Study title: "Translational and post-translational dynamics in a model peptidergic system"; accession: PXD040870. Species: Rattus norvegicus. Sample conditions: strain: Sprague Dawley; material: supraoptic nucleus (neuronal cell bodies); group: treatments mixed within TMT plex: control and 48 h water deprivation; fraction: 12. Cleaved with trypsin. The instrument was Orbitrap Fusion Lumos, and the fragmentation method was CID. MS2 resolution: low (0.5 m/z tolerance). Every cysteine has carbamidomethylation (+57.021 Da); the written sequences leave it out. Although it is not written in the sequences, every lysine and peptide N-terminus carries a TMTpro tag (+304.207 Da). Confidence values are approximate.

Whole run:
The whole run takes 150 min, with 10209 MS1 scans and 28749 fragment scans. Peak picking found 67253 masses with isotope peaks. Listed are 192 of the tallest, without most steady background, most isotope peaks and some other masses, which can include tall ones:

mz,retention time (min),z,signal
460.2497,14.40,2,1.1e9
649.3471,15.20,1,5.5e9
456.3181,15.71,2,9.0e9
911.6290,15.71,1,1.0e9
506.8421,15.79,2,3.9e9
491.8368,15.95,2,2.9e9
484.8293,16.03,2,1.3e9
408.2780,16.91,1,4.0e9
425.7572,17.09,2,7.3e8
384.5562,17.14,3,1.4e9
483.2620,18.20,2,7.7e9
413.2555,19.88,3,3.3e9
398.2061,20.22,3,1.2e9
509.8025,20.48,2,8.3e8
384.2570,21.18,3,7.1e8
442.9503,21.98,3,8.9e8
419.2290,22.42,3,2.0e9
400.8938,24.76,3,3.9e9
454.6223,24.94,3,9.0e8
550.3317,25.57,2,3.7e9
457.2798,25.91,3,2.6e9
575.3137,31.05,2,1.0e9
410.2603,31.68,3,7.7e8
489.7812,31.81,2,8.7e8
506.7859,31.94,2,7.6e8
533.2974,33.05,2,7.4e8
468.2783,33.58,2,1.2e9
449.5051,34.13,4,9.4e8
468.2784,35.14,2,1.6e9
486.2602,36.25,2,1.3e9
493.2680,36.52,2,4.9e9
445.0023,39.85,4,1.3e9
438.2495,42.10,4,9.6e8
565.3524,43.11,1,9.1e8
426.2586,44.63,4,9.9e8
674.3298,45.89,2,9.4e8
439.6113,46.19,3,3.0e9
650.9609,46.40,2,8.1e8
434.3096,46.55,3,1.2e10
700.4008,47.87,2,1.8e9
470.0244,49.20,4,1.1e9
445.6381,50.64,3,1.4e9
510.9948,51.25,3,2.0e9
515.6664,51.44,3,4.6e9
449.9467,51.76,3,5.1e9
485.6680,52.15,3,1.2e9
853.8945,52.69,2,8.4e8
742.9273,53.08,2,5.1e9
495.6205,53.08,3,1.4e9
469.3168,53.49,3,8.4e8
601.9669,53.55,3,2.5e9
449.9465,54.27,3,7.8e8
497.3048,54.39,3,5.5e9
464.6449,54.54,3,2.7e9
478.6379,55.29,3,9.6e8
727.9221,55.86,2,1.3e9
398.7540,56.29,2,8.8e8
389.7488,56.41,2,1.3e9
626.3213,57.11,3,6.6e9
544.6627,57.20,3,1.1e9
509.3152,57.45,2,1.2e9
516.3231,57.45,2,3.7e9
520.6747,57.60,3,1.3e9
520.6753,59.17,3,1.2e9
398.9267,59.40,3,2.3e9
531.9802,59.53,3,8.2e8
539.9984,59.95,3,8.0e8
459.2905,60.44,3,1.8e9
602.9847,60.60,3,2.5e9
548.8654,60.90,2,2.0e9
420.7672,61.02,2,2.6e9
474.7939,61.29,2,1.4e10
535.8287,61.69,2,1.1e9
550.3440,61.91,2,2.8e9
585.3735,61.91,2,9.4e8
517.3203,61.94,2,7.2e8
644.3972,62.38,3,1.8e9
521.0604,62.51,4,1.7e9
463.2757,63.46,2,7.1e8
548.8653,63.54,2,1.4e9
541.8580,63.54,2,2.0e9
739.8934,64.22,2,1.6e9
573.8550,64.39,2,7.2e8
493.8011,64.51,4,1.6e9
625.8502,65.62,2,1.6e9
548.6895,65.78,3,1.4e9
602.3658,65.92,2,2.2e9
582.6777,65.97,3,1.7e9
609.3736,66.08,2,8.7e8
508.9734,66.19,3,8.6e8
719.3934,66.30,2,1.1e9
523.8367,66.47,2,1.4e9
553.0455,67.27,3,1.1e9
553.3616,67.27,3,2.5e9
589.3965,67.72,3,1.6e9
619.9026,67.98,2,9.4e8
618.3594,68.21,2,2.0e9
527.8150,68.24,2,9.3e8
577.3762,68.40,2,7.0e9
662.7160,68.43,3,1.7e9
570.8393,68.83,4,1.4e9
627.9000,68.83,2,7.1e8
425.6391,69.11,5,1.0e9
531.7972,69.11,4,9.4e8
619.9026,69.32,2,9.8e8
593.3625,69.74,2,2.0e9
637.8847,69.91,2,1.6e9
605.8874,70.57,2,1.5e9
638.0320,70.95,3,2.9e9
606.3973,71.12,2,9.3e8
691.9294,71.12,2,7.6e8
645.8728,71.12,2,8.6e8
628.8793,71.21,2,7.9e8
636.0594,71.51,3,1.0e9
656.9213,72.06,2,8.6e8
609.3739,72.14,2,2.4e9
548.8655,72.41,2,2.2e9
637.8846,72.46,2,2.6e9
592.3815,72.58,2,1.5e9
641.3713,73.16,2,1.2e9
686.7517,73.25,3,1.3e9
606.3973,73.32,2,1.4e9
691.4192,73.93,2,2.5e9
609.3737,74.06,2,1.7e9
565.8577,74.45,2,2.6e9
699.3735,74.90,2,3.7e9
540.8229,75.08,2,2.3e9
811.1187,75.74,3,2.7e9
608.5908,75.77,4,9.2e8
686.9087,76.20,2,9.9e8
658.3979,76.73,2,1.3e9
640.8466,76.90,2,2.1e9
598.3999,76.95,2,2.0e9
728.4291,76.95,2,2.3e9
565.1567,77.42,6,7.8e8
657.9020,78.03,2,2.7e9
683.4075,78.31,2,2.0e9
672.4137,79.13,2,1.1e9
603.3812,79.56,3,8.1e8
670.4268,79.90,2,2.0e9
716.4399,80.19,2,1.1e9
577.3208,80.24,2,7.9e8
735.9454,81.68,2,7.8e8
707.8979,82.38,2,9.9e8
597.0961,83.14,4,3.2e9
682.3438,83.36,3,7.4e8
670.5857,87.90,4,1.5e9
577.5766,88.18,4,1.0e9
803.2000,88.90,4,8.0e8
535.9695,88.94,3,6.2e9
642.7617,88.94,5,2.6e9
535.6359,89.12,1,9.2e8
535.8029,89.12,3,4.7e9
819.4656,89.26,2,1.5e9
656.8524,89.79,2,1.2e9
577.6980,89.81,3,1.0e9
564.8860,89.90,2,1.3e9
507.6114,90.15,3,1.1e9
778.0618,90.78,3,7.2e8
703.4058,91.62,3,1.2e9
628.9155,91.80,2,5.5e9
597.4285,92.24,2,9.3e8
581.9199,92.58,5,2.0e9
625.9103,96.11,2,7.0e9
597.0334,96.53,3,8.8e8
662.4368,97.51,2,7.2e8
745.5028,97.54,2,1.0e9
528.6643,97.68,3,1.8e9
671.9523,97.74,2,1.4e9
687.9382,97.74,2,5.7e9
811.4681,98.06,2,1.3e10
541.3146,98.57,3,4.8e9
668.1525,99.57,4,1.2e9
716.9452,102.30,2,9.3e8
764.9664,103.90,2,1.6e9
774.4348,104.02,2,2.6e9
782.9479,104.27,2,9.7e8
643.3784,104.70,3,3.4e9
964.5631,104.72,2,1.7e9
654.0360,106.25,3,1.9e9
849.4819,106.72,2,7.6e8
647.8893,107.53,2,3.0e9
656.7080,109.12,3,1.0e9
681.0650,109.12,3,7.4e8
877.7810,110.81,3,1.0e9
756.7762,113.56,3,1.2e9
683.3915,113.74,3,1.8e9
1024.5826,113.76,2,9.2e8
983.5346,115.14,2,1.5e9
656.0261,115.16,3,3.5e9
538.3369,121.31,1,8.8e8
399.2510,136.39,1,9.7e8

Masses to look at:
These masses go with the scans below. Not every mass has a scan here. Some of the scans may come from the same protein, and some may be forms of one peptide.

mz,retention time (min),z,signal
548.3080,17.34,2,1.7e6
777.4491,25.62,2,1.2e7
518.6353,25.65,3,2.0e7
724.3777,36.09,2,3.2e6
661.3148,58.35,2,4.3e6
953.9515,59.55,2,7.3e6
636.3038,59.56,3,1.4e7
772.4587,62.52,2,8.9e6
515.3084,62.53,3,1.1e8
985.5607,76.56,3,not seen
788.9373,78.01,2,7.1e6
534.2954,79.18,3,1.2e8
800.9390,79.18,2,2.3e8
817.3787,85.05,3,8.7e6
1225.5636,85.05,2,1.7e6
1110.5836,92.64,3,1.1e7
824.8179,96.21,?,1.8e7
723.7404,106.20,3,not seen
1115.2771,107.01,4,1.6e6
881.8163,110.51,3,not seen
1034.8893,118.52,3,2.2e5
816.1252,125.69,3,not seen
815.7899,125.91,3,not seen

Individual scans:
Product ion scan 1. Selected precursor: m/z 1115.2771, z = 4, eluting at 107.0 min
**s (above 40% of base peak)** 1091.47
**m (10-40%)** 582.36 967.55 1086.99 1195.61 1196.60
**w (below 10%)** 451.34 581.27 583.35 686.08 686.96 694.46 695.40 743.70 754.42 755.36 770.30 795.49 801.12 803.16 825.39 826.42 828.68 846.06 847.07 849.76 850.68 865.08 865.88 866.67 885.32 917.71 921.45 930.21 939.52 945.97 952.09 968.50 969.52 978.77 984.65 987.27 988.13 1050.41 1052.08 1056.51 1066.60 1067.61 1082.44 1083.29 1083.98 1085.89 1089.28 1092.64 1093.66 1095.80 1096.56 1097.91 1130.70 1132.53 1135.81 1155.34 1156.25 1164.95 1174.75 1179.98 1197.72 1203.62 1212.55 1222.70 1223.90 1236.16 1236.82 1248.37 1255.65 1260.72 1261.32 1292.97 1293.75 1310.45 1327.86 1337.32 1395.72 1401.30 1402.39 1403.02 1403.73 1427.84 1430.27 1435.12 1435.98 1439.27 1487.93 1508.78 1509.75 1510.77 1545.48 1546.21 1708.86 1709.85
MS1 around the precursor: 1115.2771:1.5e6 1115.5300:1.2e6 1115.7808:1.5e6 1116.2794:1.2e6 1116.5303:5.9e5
Interpretation: EFITGDVEPTDAESAWHS(+79.97)ENEEDDKLAGDMK
Confidence in the match: medium
Other candidates: EFITGDVEPTDAES(+79.97)AWHSENEEDDKLAGDMK (very low)
These differ only in where the modification sits.
Assignments (first sequence): 451.34 -> y1; 581.27 -> b2; 582.36 -> y2; 583.35 -> y2 isotope; 686.08 -> y7^2; 694.46 -> b3; 743.70 -> y8^2; 754.42 -> y4; 755.36 -> y4 isotope; 795.49 -> b4; 825.39 -> y5; 826.42 -> y5 isotope; 967.55 -> b6; 968.50 -> b6 isotope; 1056.51 -> y22^3; 1066.60 -> b7; 1086.99 -> b17-18^2 or b17-17^2; 1195.61 -> b8; 1196.60 -> b8 isotope; 1293.75 -> y29^3; 1508.78 -> b11; 1509.75 -> b11 isotope; 1708.86 -> b13; 1709.85 -> b13 isotope

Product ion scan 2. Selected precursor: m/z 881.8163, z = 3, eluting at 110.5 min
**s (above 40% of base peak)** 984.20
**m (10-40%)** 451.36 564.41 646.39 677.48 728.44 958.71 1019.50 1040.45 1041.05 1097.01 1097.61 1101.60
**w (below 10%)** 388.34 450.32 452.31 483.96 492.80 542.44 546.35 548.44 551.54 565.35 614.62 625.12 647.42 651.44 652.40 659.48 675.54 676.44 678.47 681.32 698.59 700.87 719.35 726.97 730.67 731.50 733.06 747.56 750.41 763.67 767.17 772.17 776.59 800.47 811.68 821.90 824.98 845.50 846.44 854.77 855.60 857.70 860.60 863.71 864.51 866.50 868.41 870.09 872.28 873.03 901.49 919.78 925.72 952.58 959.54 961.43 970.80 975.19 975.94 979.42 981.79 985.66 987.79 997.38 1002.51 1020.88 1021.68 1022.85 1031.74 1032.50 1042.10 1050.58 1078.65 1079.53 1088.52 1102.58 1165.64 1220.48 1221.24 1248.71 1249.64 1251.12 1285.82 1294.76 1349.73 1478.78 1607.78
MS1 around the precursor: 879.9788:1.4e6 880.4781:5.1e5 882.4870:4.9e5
Interpretation: LNNPGTTVFTEDCNVLLK
Confidence in the match: high
Other candidates: none close
Assignments: 451.36 -> y1; 452.31 -> y1 isotope; 564.41 -> y2; 565.35 -> y2 isotope; 646.39 -> b3; 647.42 -> b3 isotope; 659.48 -> y3-18; 677.48 -> y3; 678.47 -> y3 isotope; 776.59 -> y4; 800.47 -> b5; 863.71 -> y12-17^2; 901.49 -> b6; 975.19 -> b15-18^2; 984.20 -> b15^2; 1002.51 -> b7; 1040.45 -> b16^2; 1097.01 -> b17^2; 1101.60 -> b8; 1102.58 -> b8 isotope; 1165.64 -> y7; 1248.71 -> b9; 1249.64 -> b9 isotope; 1294.76 -> y8; 1349.73 -> b10; 1478.78 -> b11

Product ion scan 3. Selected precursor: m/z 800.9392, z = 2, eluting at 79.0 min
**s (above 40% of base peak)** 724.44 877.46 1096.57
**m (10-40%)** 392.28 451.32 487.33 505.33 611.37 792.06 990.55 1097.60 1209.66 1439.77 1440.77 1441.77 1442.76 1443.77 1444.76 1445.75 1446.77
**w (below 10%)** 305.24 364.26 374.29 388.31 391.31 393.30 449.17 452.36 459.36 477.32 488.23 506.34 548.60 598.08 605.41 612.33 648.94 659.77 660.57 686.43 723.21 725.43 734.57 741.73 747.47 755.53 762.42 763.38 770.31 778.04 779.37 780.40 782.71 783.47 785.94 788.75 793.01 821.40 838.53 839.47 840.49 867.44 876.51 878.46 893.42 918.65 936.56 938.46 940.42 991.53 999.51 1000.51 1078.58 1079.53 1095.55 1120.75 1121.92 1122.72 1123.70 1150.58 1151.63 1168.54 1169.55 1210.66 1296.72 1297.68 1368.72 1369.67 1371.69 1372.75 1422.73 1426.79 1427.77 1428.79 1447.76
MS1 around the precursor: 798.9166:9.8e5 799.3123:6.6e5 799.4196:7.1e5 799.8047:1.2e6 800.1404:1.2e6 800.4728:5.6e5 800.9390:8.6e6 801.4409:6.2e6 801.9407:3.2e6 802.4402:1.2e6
Interpretation: SLPCDICK
Confidence in the match: high
Other candidates: none close
Assignments: 364.26 -> a1; 392.28 -> b1; 393.30 -> b1 isotope; 451.32 -> y1; 452.36 -> y1 isotope; 477.32 -> a2; 487.33 -> b2-18; 488.23 -> b2-18 isotope; 505.33 -> b2; 506.34 -> b2 isotope; 605.41 -> y7^2; 611.37 -> y2; 612.33 -> y2 isotope; 724.44 -> y3; 725.43 -> y3 isotope; 762.42 -> b4; 763.38 -> b4 isotope; 792.06 -> parent-18^2; 839.47 -> y4; 840.49 -> y4 isotope; 877.46 -> b5; 878.46 -> b5 isotope; 990.55 -> b6; 991.53 -> b6 isotope; 999.51 -> y5; 1000.51 -> y5 isotope; 1096.57 -> y6; 1097.60 -> y6 isotope; 1150.58 -> b7; 1151.63 -> b7 isotope; 1209.66 -> y7; 1210.66 -> y7 isotope

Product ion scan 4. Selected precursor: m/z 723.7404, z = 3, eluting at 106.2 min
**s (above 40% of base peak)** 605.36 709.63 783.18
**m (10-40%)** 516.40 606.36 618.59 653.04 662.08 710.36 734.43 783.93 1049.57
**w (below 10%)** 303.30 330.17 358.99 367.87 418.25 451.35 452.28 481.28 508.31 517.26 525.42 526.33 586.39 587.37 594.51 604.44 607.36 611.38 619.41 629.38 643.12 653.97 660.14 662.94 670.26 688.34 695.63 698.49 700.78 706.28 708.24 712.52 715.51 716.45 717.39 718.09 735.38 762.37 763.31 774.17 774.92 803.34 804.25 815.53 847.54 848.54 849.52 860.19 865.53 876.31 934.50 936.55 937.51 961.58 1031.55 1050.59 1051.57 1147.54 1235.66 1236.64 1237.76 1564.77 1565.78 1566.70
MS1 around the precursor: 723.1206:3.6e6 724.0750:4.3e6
Interpretation: INTESSLWSLEPGK
Confidence in the match: high
Other candidates: none close
Assignments: 303.30 -> y3^2; 418.25 -> b1; 451.35 -> y1; 452.28 -> y1 isotope; 508.31 -> y2; 516.40 -> b7-18^2; 525.42 -> b7^2; 605.36 -> y3; 606.36 -> y3 isotope; 618.59 -> b8^2; 653.04 -> b9-18^2; 662.08 -> b9^2; 709.63 -> b10-18^2; 716.45 -> y4-18; 717.39 -> y4-18 isotope; 734.43 -> y4; 735.38 -> y4 isotope; 762.37 -> b4; 783.18 -> b11^2; 847.54 -> y5; 848.54 -> y5 isotope; 934.50 -> y6; 1049.57 -> b7; 1050.59 -> b7 isotope; 1235.66 -> b8; 1564.77 -> b11

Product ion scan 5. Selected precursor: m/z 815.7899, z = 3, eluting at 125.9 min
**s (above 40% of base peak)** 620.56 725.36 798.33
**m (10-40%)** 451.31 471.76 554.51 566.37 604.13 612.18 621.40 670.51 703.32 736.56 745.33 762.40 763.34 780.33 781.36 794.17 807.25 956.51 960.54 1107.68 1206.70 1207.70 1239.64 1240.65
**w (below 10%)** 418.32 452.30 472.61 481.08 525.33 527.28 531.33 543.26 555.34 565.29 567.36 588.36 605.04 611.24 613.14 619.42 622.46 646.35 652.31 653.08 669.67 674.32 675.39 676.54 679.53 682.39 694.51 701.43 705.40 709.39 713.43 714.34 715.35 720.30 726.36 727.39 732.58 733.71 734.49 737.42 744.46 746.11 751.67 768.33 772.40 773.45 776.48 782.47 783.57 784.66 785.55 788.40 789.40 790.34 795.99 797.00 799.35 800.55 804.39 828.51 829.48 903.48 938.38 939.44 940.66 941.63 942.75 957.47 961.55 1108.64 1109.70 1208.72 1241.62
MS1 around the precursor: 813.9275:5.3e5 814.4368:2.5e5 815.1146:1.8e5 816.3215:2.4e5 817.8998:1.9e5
Interpretation: IIGLDSGFVPSVQDFDK
Confidence in the match: high
Other candidates: none close
Assignments: 418.32 -> b1; 451.31 -> y1; 452.30 -> y1 isotope; 531.33 -> b2; 554.51 -> b8^2; 566.37 -> y2; 567.36 -> y2 isotope; 588.36 -> b3; 604.13 -> b9^2; 620.56 -> y8^2; 669.67 -> y9^2; 701.43 -> b4; 713.43 -> y3; 736.56 -> b12-18^2; 745.33 -> b12^2; 828.51 -> y4; 829.48 -> y4 isotope; 903.48 -> b6; 939.44 -> y5-17; 956.51 -> y5; 957.47 -> y5 isotope; 960.54 -> b7; 961.55 -> b7 isotope; 1107.68 -> b8; 1108.64 -> b8 isotope; 1206.70 -> b9; 1207.70 -> b9 isotope; 1239.64 -> y8

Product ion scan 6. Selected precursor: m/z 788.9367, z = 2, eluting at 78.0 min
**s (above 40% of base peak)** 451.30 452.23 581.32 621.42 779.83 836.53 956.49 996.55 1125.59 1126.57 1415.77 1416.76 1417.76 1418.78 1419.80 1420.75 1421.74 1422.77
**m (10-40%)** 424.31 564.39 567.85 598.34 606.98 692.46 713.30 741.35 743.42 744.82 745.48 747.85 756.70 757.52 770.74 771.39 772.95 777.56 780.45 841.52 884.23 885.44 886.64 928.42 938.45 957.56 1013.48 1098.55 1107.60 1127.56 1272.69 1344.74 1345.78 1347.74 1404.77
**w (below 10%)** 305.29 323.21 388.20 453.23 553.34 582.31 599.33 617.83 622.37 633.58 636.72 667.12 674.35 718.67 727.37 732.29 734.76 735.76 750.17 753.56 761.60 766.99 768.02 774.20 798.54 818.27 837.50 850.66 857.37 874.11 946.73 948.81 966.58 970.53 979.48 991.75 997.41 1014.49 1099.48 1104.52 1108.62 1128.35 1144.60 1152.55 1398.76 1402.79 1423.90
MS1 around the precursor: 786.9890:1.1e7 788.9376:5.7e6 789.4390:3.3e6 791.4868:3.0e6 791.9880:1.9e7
Interpretation: FECGSAGLK
Confidence in the match: high
Other candidates: none close
Assignments: 424.31 -> a1; 451.30 -> y1; 553.34 -> a2; 564.39 -> y2; 581.32 -> b2; 582.31 -> b2 isotope; 621.42 -> y3; 622.37 -> y3 isotope; 692.46 -> y4; 713.30 -> a3; 741.35 -> b3; 779.83 -> parent-18^2; 836.53 -> y6; 837.50 -> y6 isotope; 857.37 -> a5; 885.44 -> b5; 928.42 -> a6; 938.45 -> b6-18; 956.49 -> b6; 957.56 -> b6 isotope; 979.48 -> y7-17; 996.55 -> y7; 997.41 -> y7 isotope; 1013.48 -> b7; 1014.49 -> b7 isotope; 1098.55 -> a8; 1107.60 -> y8-18; 1125.59 -> y8; 1126.57 -> b8; 1127.56 -> b8 isotope

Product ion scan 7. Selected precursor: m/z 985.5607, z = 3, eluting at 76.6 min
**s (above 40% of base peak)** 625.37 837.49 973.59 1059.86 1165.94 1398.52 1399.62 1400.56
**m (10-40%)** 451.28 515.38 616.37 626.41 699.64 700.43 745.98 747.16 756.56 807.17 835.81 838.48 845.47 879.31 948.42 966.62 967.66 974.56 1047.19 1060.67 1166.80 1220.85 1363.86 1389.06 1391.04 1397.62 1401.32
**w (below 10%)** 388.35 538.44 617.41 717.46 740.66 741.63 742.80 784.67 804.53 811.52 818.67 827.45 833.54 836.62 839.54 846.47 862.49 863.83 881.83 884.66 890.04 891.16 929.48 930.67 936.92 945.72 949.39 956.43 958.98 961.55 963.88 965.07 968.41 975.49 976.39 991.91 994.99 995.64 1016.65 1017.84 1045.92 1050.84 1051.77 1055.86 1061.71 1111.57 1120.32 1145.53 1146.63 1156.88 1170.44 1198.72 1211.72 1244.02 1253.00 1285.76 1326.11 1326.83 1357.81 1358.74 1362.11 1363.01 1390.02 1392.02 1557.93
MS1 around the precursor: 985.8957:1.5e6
Interpretation: PLTTQQPQSGTLKEPDSSK
Confidence in the match: high
Other candidates: none close
Assignments: 451.28 -> y1; 515.38 -> b2; 538.44 -> y2; 616.37 -> b3; 617.41 -> b3 isotope; 625.37 -> y3; 626.41 -> y3 isotope; 717.46 -> b4; 756.56 -> y8^2; 807.17 -> y9^2; 827.45 -> b5-18; 835.81 -> y10^2; 837.49 -> y5; 838.48 -> y5 isotope; 845.47 -> b5; 846.47 -> b5 isotope; 879.31 -> y11^2; 948.42 -> y6-18; 966.62 -> y6; 967.66 -> y6 isotope; 973.59 -> b6; 974.56 -> b6 isotope; 1050.84 -> b14-18^2; 1059.86 -> b14^2; 1165.94 -> b16^2; 1170.44 -> y16^2; 1198.72 -> b8; 1220.85 -> y17^2; 1285.76 -> b9

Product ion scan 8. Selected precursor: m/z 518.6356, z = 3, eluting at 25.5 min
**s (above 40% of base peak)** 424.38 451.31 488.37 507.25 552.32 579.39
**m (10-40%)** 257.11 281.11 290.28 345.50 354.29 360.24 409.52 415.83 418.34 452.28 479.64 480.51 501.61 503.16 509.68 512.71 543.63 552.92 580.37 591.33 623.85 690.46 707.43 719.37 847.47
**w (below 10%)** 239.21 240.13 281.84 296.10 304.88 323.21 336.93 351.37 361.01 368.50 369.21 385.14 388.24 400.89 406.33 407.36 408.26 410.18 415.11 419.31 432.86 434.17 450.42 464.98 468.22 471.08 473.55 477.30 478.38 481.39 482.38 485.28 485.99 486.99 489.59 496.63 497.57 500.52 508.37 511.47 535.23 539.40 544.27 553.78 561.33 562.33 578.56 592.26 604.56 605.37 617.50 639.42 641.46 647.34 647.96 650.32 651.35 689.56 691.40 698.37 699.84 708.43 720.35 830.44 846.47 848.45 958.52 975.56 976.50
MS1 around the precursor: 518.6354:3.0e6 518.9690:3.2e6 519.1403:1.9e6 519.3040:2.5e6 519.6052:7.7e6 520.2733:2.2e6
Interpretation: TANQQQQK
Confidence in the match: high
Other candidates: none close
Assignments: 290.28 -> y2^2; 354.29 -> y3^2; 360.24 -> b4^2; 406.33 -> b1; 418.34 -> y4^2; 424.38 -> b5^2; 451.31 -> y1; 452.28 -> y1 isotope; 477.30 -> b2; 478.38 -> b2 isotope; 482.38 -> y5^2; 488.37 -> b6^2; 512.71 -> parent-18^3; 539.40 -> y6^2; 552.32 -> b7^2; 561.33 -> y2-18; 562.33 -> y2-17; 579.39 -> y2; 580.37 -> y2 isotope; 591.33 -> b3; 592.26 -> b3 isotope; 707.43 -> y3; 708.43 -> y3 isotope; 719.37 -> b4; 720.35 -> b4 isotope; 847.47 -> b5; 848.45 -> b5 isotope; 975.56 -> b6; 976.50 -> b6 isotope

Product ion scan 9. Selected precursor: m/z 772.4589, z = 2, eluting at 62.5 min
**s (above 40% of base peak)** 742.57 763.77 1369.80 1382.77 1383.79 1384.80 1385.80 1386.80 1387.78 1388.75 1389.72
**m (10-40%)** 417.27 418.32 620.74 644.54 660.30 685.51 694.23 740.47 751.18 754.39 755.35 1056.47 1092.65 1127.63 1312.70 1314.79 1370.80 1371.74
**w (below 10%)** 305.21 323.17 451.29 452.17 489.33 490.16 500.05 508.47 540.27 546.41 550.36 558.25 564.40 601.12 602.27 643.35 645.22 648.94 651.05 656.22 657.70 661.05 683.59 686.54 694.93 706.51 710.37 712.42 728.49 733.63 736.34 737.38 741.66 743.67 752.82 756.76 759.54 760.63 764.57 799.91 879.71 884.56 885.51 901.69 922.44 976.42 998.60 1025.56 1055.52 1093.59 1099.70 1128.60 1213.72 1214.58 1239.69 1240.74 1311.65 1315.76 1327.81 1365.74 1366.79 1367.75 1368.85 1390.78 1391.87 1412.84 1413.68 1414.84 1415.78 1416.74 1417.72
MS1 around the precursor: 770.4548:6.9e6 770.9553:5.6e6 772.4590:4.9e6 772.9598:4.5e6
Interpretation: FKNELER
Confidence in the match: fairly high
Other candidates: none close
Assignments: 417.27 -> y3; 452.17 -> b1; 546.41 -> y4; 564.40 -> b4^2; 643.35 -> y5-17; 660.30 -> y5; 685.51 -> b6^2; 763.77 -> parent-18^2; 884.56 -> b2; 885.51 -> b2 isotope; 998.60 -> b3; 1092.65 -> y6; 1093.59 -> y6 isotope; 1099.70 -> a4; 1127.63 -> b4; 1128.60 -> b4 isotope; 1240.74 -> b5; 1369.80 -> b6; 1370.80 -> b6 isotope

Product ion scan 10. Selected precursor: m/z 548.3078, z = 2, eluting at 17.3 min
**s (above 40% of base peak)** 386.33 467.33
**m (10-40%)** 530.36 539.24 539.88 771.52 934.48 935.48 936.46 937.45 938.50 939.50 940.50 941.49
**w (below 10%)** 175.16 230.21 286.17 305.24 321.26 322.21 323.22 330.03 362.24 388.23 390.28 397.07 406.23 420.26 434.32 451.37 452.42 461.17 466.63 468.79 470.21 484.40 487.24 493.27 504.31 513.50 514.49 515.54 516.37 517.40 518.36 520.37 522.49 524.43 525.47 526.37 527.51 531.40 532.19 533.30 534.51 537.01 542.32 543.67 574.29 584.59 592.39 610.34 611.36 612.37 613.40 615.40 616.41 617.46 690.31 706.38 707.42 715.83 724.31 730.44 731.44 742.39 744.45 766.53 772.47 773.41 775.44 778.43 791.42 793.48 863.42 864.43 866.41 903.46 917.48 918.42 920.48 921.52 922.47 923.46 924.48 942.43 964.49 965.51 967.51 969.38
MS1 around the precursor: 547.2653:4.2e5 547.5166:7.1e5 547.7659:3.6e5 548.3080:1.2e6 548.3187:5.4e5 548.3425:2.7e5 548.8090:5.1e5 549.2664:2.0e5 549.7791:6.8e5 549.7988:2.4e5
Interpretation: TSVNSQR
Confidence in the match: fairly high
Other candidates: none close
Assignments: 175.16 -> y1; 406.23 -> b1; 487.24 -> y4-17; 493.27 -> b2; 504.31 -> y4; 539.24 -> parent-18^2; 592.39 -> b3; 690.31 -> y6; 706.38 -> b4; 707.42 -> b4 isotope; 793.48 -> b5; 903.46 -> b6-18; 921.52 -> b6; 922.47 -> b6 isotope

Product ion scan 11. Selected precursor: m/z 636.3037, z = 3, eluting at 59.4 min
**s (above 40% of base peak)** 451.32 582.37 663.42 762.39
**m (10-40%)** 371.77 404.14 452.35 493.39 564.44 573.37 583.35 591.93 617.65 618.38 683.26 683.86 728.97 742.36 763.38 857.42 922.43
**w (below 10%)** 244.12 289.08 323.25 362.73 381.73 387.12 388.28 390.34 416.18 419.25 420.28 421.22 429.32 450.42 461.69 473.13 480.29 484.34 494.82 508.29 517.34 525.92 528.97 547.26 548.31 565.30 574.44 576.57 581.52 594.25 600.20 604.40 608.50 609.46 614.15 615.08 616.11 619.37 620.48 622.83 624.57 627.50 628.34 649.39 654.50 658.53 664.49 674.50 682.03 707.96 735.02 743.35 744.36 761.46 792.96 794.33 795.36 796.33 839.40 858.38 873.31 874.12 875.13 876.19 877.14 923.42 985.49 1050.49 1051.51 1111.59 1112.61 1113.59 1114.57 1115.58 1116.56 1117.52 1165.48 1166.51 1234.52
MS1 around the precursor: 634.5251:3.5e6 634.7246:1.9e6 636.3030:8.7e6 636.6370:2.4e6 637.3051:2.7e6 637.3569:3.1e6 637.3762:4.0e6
Interpretation: NEDVCQDCMK
Confidence in the match: high
Other candidates: none close
Assignments: 371.77 -> y3^2; 419.25 -> b1; 451.32 -> y1; 452.35 -> y1 isotope; 493.39 -> y5^2; 548.31 -> b2; 564.44 -> y6-18^2 or y2-18; 573.37 -> y6^2; 582.37 -> y2; 622.83 -> y7^2; 663.42 -> b8^2 or b3; 728.97 -> b9^2; 742.36 -> y3; 743.35 -> y3 isotope; 762.39 -> b4; 763.38 -> b4 isotope; 839.40 -> y4-18; 857.42 -> y4; 858.38 -> y4 isotope; 922.43 -> b5; 923.42 -> b5 isotope; 985.49 -> y5; 1050.49 -> b6; 1051.51 -> b6 isotope; 1165.48 -> b7; 1166.51 -> b7 isotope

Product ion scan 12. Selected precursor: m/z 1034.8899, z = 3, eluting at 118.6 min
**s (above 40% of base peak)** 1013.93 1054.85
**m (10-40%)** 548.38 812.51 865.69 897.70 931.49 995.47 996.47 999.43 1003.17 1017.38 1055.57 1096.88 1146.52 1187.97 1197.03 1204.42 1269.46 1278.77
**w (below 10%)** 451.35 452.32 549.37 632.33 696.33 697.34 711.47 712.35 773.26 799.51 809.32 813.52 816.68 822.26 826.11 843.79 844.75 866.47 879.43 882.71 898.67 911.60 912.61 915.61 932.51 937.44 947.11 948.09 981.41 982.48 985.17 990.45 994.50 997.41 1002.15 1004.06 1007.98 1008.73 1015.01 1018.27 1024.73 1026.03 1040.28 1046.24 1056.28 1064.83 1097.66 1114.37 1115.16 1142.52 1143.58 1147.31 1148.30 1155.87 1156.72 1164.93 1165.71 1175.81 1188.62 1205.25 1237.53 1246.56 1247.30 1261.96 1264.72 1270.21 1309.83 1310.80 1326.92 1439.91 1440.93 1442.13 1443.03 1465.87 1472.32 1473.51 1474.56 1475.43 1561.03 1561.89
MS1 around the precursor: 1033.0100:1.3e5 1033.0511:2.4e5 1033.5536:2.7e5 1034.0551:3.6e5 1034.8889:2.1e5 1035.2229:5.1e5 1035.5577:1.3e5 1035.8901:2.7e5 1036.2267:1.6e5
Interpretation: M(+15.99)EDIADFPVRPSDVWIVTYPK
Confidence in the match: high
Other candidates: none close
Assignments: 451.35 -> y1; 548.38 -> y2; 549.37 -> y2 isotope; 696.33 -> b3; 697.34 -> b3 isotope; 711.47 -> y3; 712.35 -> y3 isotope; 812.51 -> y4; 813.52 -> y4 isotope; 897.70 -> b13^2; 911.60 -> y5; 912.61 -> y5 isotope; 947.11 -> b14^2; 981.41 -> y14^2; 995.47 -> b6; 996.47 -> b6 isotope; 1024.73 -> y6; 1054.85 -> y15^2; 1096.88 -> b16^2; 1142.52 -> b7; 1143.58 -> b7 isotope; 1146.52 -> b17^2; 1187.97 -> b18-18^2 or b18-17^2; 1197.03 -> b18^2; 1204.42 -> y18^2; 1309.83 -> y8; 1310.80 -> y8 isotope

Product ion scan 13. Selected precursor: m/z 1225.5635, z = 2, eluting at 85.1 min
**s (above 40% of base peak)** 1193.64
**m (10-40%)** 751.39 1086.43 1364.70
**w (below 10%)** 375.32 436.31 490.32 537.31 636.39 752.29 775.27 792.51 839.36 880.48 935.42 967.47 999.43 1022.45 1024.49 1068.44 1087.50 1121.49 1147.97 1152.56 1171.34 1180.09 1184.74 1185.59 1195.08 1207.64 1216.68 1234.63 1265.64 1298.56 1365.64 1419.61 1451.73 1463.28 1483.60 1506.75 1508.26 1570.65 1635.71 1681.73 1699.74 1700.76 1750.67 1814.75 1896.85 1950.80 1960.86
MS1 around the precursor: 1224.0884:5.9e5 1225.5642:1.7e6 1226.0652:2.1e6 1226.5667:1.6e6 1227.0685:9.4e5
Interpretation: MTVDESGQLVSCSM(+15.99)DDTVR
Confidence in the match: high
Other candidates: none close
Assignments: 490.32 -> y4; 537.31 -> b2; 636.39 -> b3; 751.39 -> b4; 839.36 -> y7; 880.48 -> b5; 967.47 -> b6; 999.43 -> y8; 1024.49 -> b7; 1068.44 -> y9-18; 1086.43 -> y9; 1087.50 -> y9 isotope; 1152.56 -> b8; 1265.64 -> b9; 1298.56 -> y11; 1364.70 -> b10; 1365.64 -> b10 isotope; 1451.73 -> b11; 1570.65 -> y14; 1699.74 -> y15; 1700.76 -> y15 isotope; 1814.75 -> y16; 1960.86 -> b15

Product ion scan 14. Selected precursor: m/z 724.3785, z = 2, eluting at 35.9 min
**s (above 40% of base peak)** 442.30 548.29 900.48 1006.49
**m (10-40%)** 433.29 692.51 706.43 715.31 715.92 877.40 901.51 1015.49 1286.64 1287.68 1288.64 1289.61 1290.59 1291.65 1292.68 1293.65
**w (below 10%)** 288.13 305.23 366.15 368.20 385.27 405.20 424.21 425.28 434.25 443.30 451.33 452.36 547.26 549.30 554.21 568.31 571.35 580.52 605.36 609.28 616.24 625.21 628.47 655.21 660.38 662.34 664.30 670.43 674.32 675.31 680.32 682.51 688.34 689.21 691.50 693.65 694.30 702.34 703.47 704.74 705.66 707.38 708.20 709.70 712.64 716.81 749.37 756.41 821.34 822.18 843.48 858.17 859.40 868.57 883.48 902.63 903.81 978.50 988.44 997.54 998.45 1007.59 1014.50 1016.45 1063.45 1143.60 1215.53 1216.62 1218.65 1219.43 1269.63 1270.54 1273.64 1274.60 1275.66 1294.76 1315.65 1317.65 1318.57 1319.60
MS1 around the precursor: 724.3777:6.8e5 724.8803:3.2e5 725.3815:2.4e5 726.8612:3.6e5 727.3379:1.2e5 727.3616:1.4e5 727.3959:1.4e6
Interpretation: QDGSGQEGPLR
Confidence in the match: high
Other candidates: none close
Assignments: 385.27 -> y3; 425.28 -> y4-17; 433.29 -> b1; 434.25 -> b1 isotope; 442.30 -> y4; 443.30 -> y4 isotope; 548.29 -> b2; 549.30 -> b2 isotope; 571.35 -> y5; 605.36 -> b3; 664.30 -> a4; 692.51 -> b4; 693.65 -> b4 isotope; 715.31 -> parent-18^2; 749.37 -> b5; 756.41 -> y7; 843.48 -> y8; 877.40 -> b6; 883.48 -> y9-17; 900.48 -> y9; 901.51 -> y9 isotope; 978.50 -> a7; 988.44 -> b7-18; 997.54 -> y10-18; 1006.49 -> b7; 1007.59 -> b7 isotope; 1015.49 -> y10; 1016.45 -> y10 isotope; 1063.45 -> b8; 1143.60 -> b9-17; 1273.64 -> b10; 1274.60 -> b10 isotope

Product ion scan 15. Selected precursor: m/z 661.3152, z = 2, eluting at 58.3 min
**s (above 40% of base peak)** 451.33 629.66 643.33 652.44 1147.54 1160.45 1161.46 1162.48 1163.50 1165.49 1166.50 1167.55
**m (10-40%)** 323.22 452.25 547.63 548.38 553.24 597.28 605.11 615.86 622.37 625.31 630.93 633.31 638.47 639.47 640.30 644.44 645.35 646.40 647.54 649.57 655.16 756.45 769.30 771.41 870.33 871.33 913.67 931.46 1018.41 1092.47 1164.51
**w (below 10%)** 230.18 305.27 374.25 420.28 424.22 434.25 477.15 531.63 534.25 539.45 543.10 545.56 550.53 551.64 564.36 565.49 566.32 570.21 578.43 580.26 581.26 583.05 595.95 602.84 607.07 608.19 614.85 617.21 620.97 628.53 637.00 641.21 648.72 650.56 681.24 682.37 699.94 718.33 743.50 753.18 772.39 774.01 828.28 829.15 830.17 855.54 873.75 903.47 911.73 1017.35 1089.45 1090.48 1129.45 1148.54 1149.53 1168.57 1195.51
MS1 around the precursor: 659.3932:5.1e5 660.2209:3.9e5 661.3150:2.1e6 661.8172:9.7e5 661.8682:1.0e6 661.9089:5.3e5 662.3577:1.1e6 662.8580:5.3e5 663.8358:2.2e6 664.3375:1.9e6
Interpretation: FTSMCSER
Confidence in the match: high
Other candidates: none close
Assignments: 374.25 -> y3-17; 424.22 -> a1; 452.25 -> b1; 534.25 -> y4-17; 553.24 -> b2; 622.37 -> b3-18; 640.30 -> b3; 641.21 -> b3 isotope; 652.44 -> parent-18^2; 769.30 -> y6; 771.41 -> b4; 772.39 -> b4 isotope; 870.33 -> y7; 871.33 -> y7 isotope; 903.47 -> a5; 931.46 -> b5; 1018.41 -> b6; 1129.45 -> b7-18; 1147.54 -> b7; 1148.54 -> b7 isotope

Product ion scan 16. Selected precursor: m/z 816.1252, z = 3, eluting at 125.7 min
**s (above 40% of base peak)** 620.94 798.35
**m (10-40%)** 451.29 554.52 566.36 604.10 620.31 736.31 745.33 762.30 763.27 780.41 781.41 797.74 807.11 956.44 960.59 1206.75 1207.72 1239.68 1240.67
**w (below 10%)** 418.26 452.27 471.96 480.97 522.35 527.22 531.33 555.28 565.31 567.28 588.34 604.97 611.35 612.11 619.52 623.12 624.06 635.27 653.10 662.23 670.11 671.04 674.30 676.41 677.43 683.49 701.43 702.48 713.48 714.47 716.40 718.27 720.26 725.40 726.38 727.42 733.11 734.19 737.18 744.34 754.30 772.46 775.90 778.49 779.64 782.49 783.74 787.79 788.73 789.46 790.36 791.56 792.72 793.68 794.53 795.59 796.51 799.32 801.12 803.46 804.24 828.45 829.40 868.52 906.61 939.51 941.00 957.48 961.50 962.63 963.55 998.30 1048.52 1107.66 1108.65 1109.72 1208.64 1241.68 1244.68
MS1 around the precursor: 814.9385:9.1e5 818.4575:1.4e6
Interpretation: IIGLDSGFVPSVQDFDK picked at isotope +1
Confidence in the match: high
Other candidates: none close
Assignments: 418.26 -> b1; 451.29 -> y1; 531.33 -> b2; 554.52 -> b8^2; 566.36 -> y2; 567.28 -> y2 isotope; 588.34 -> b3; 604.10 -> b9^2; 620.31 -> y8^2; 670.11 -> y9^2; 683.49 -> b4-18; 701.43 -> b4; 713.48 -> y3; 745.33 -> b12^2; 828.45 -> y4; 829.40 -> y4 isotope; 939.51 -> y5-17; 956.44 -> y5; 957.48 -> y5 isotope; 960.59 -> b7; 961.50 -> b7 isotope; 1107.66 -> b8; 1206.75 -> b9; 1207.72 -> b9 isotope; 1239.68 -> y8; 1240.67 -> y8 isotope

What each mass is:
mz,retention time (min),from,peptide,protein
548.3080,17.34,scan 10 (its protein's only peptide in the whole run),TSVNSQR,Orc4 (rests on one peptide)
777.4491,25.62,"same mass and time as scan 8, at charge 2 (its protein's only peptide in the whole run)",TANQQQQK,Slc13a4 (rests on one peptide)
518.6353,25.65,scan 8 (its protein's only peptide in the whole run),TANQQQQK,Slc13a4 (rests on one peptide)
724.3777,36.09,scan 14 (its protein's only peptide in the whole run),QDGSGQEGPLR,Lmtk2 (rests on one peptide)
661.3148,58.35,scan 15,FTSMCSER,Prex2
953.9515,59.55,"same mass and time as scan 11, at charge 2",NEDVCQDCMK,Psap
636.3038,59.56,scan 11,NEDVCQDCMK,Psap
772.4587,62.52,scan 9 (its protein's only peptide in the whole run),FKNELER,Eif2s3 (or a close relative) (rests on one peptide)
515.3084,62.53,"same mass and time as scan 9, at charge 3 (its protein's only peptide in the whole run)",FKNELER,Eif2s3 (or a close relative) (rests on one peptide)
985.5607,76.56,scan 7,PLTTQQPQSGTLKEPDSSK,Syn2
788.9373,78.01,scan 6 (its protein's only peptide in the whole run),FECGSAGLK,Ngly1 (rests on one peptide)
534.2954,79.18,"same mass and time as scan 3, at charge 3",SLPCDICK,Psap
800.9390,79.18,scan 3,SLPCDICK,Psap
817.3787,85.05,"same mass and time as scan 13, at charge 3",MTVDESGQLVSCSM(+15.99)DDTVR,Wdr1
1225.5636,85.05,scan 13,MTVDESGQLVSCSM(+15.99)DDTVR,Wdr1
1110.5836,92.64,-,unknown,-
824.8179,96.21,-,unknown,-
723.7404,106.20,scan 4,INTESSLWSLEPGK,Nudcd3
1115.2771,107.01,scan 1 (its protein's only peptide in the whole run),EFITGDVEPTDAESAWHS(+79.97)ENEEDDKLAGDMK (site uncertain),Nap1l4 (rests on one peptide)
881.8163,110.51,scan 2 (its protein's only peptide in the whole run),LNNPGTTVFTEDCNVLLK,Dnmt1 (rests on one peptide)
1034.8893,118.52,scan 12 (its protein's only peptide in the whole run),M(+15.99)EDIADFPVRPSDVWIVTYPK,Sult4a1 (rests on one peptide)
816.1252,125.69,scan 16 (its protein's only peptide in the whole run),IIGLDSGFVPSVQDFDK picked at isotope +1,Osbpl9 (rests on one peptide)
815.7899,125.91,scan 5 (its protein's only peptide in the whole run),IIGLDSGFVPSVQDFDK,Osbpl9 (rests on one peptide)

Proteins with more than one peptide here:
- Scans 3 and 11: 2 peptides of Prosaposin (Psap, P10960). These scans cover residues 60-67 and 193-202 of its 554 residues.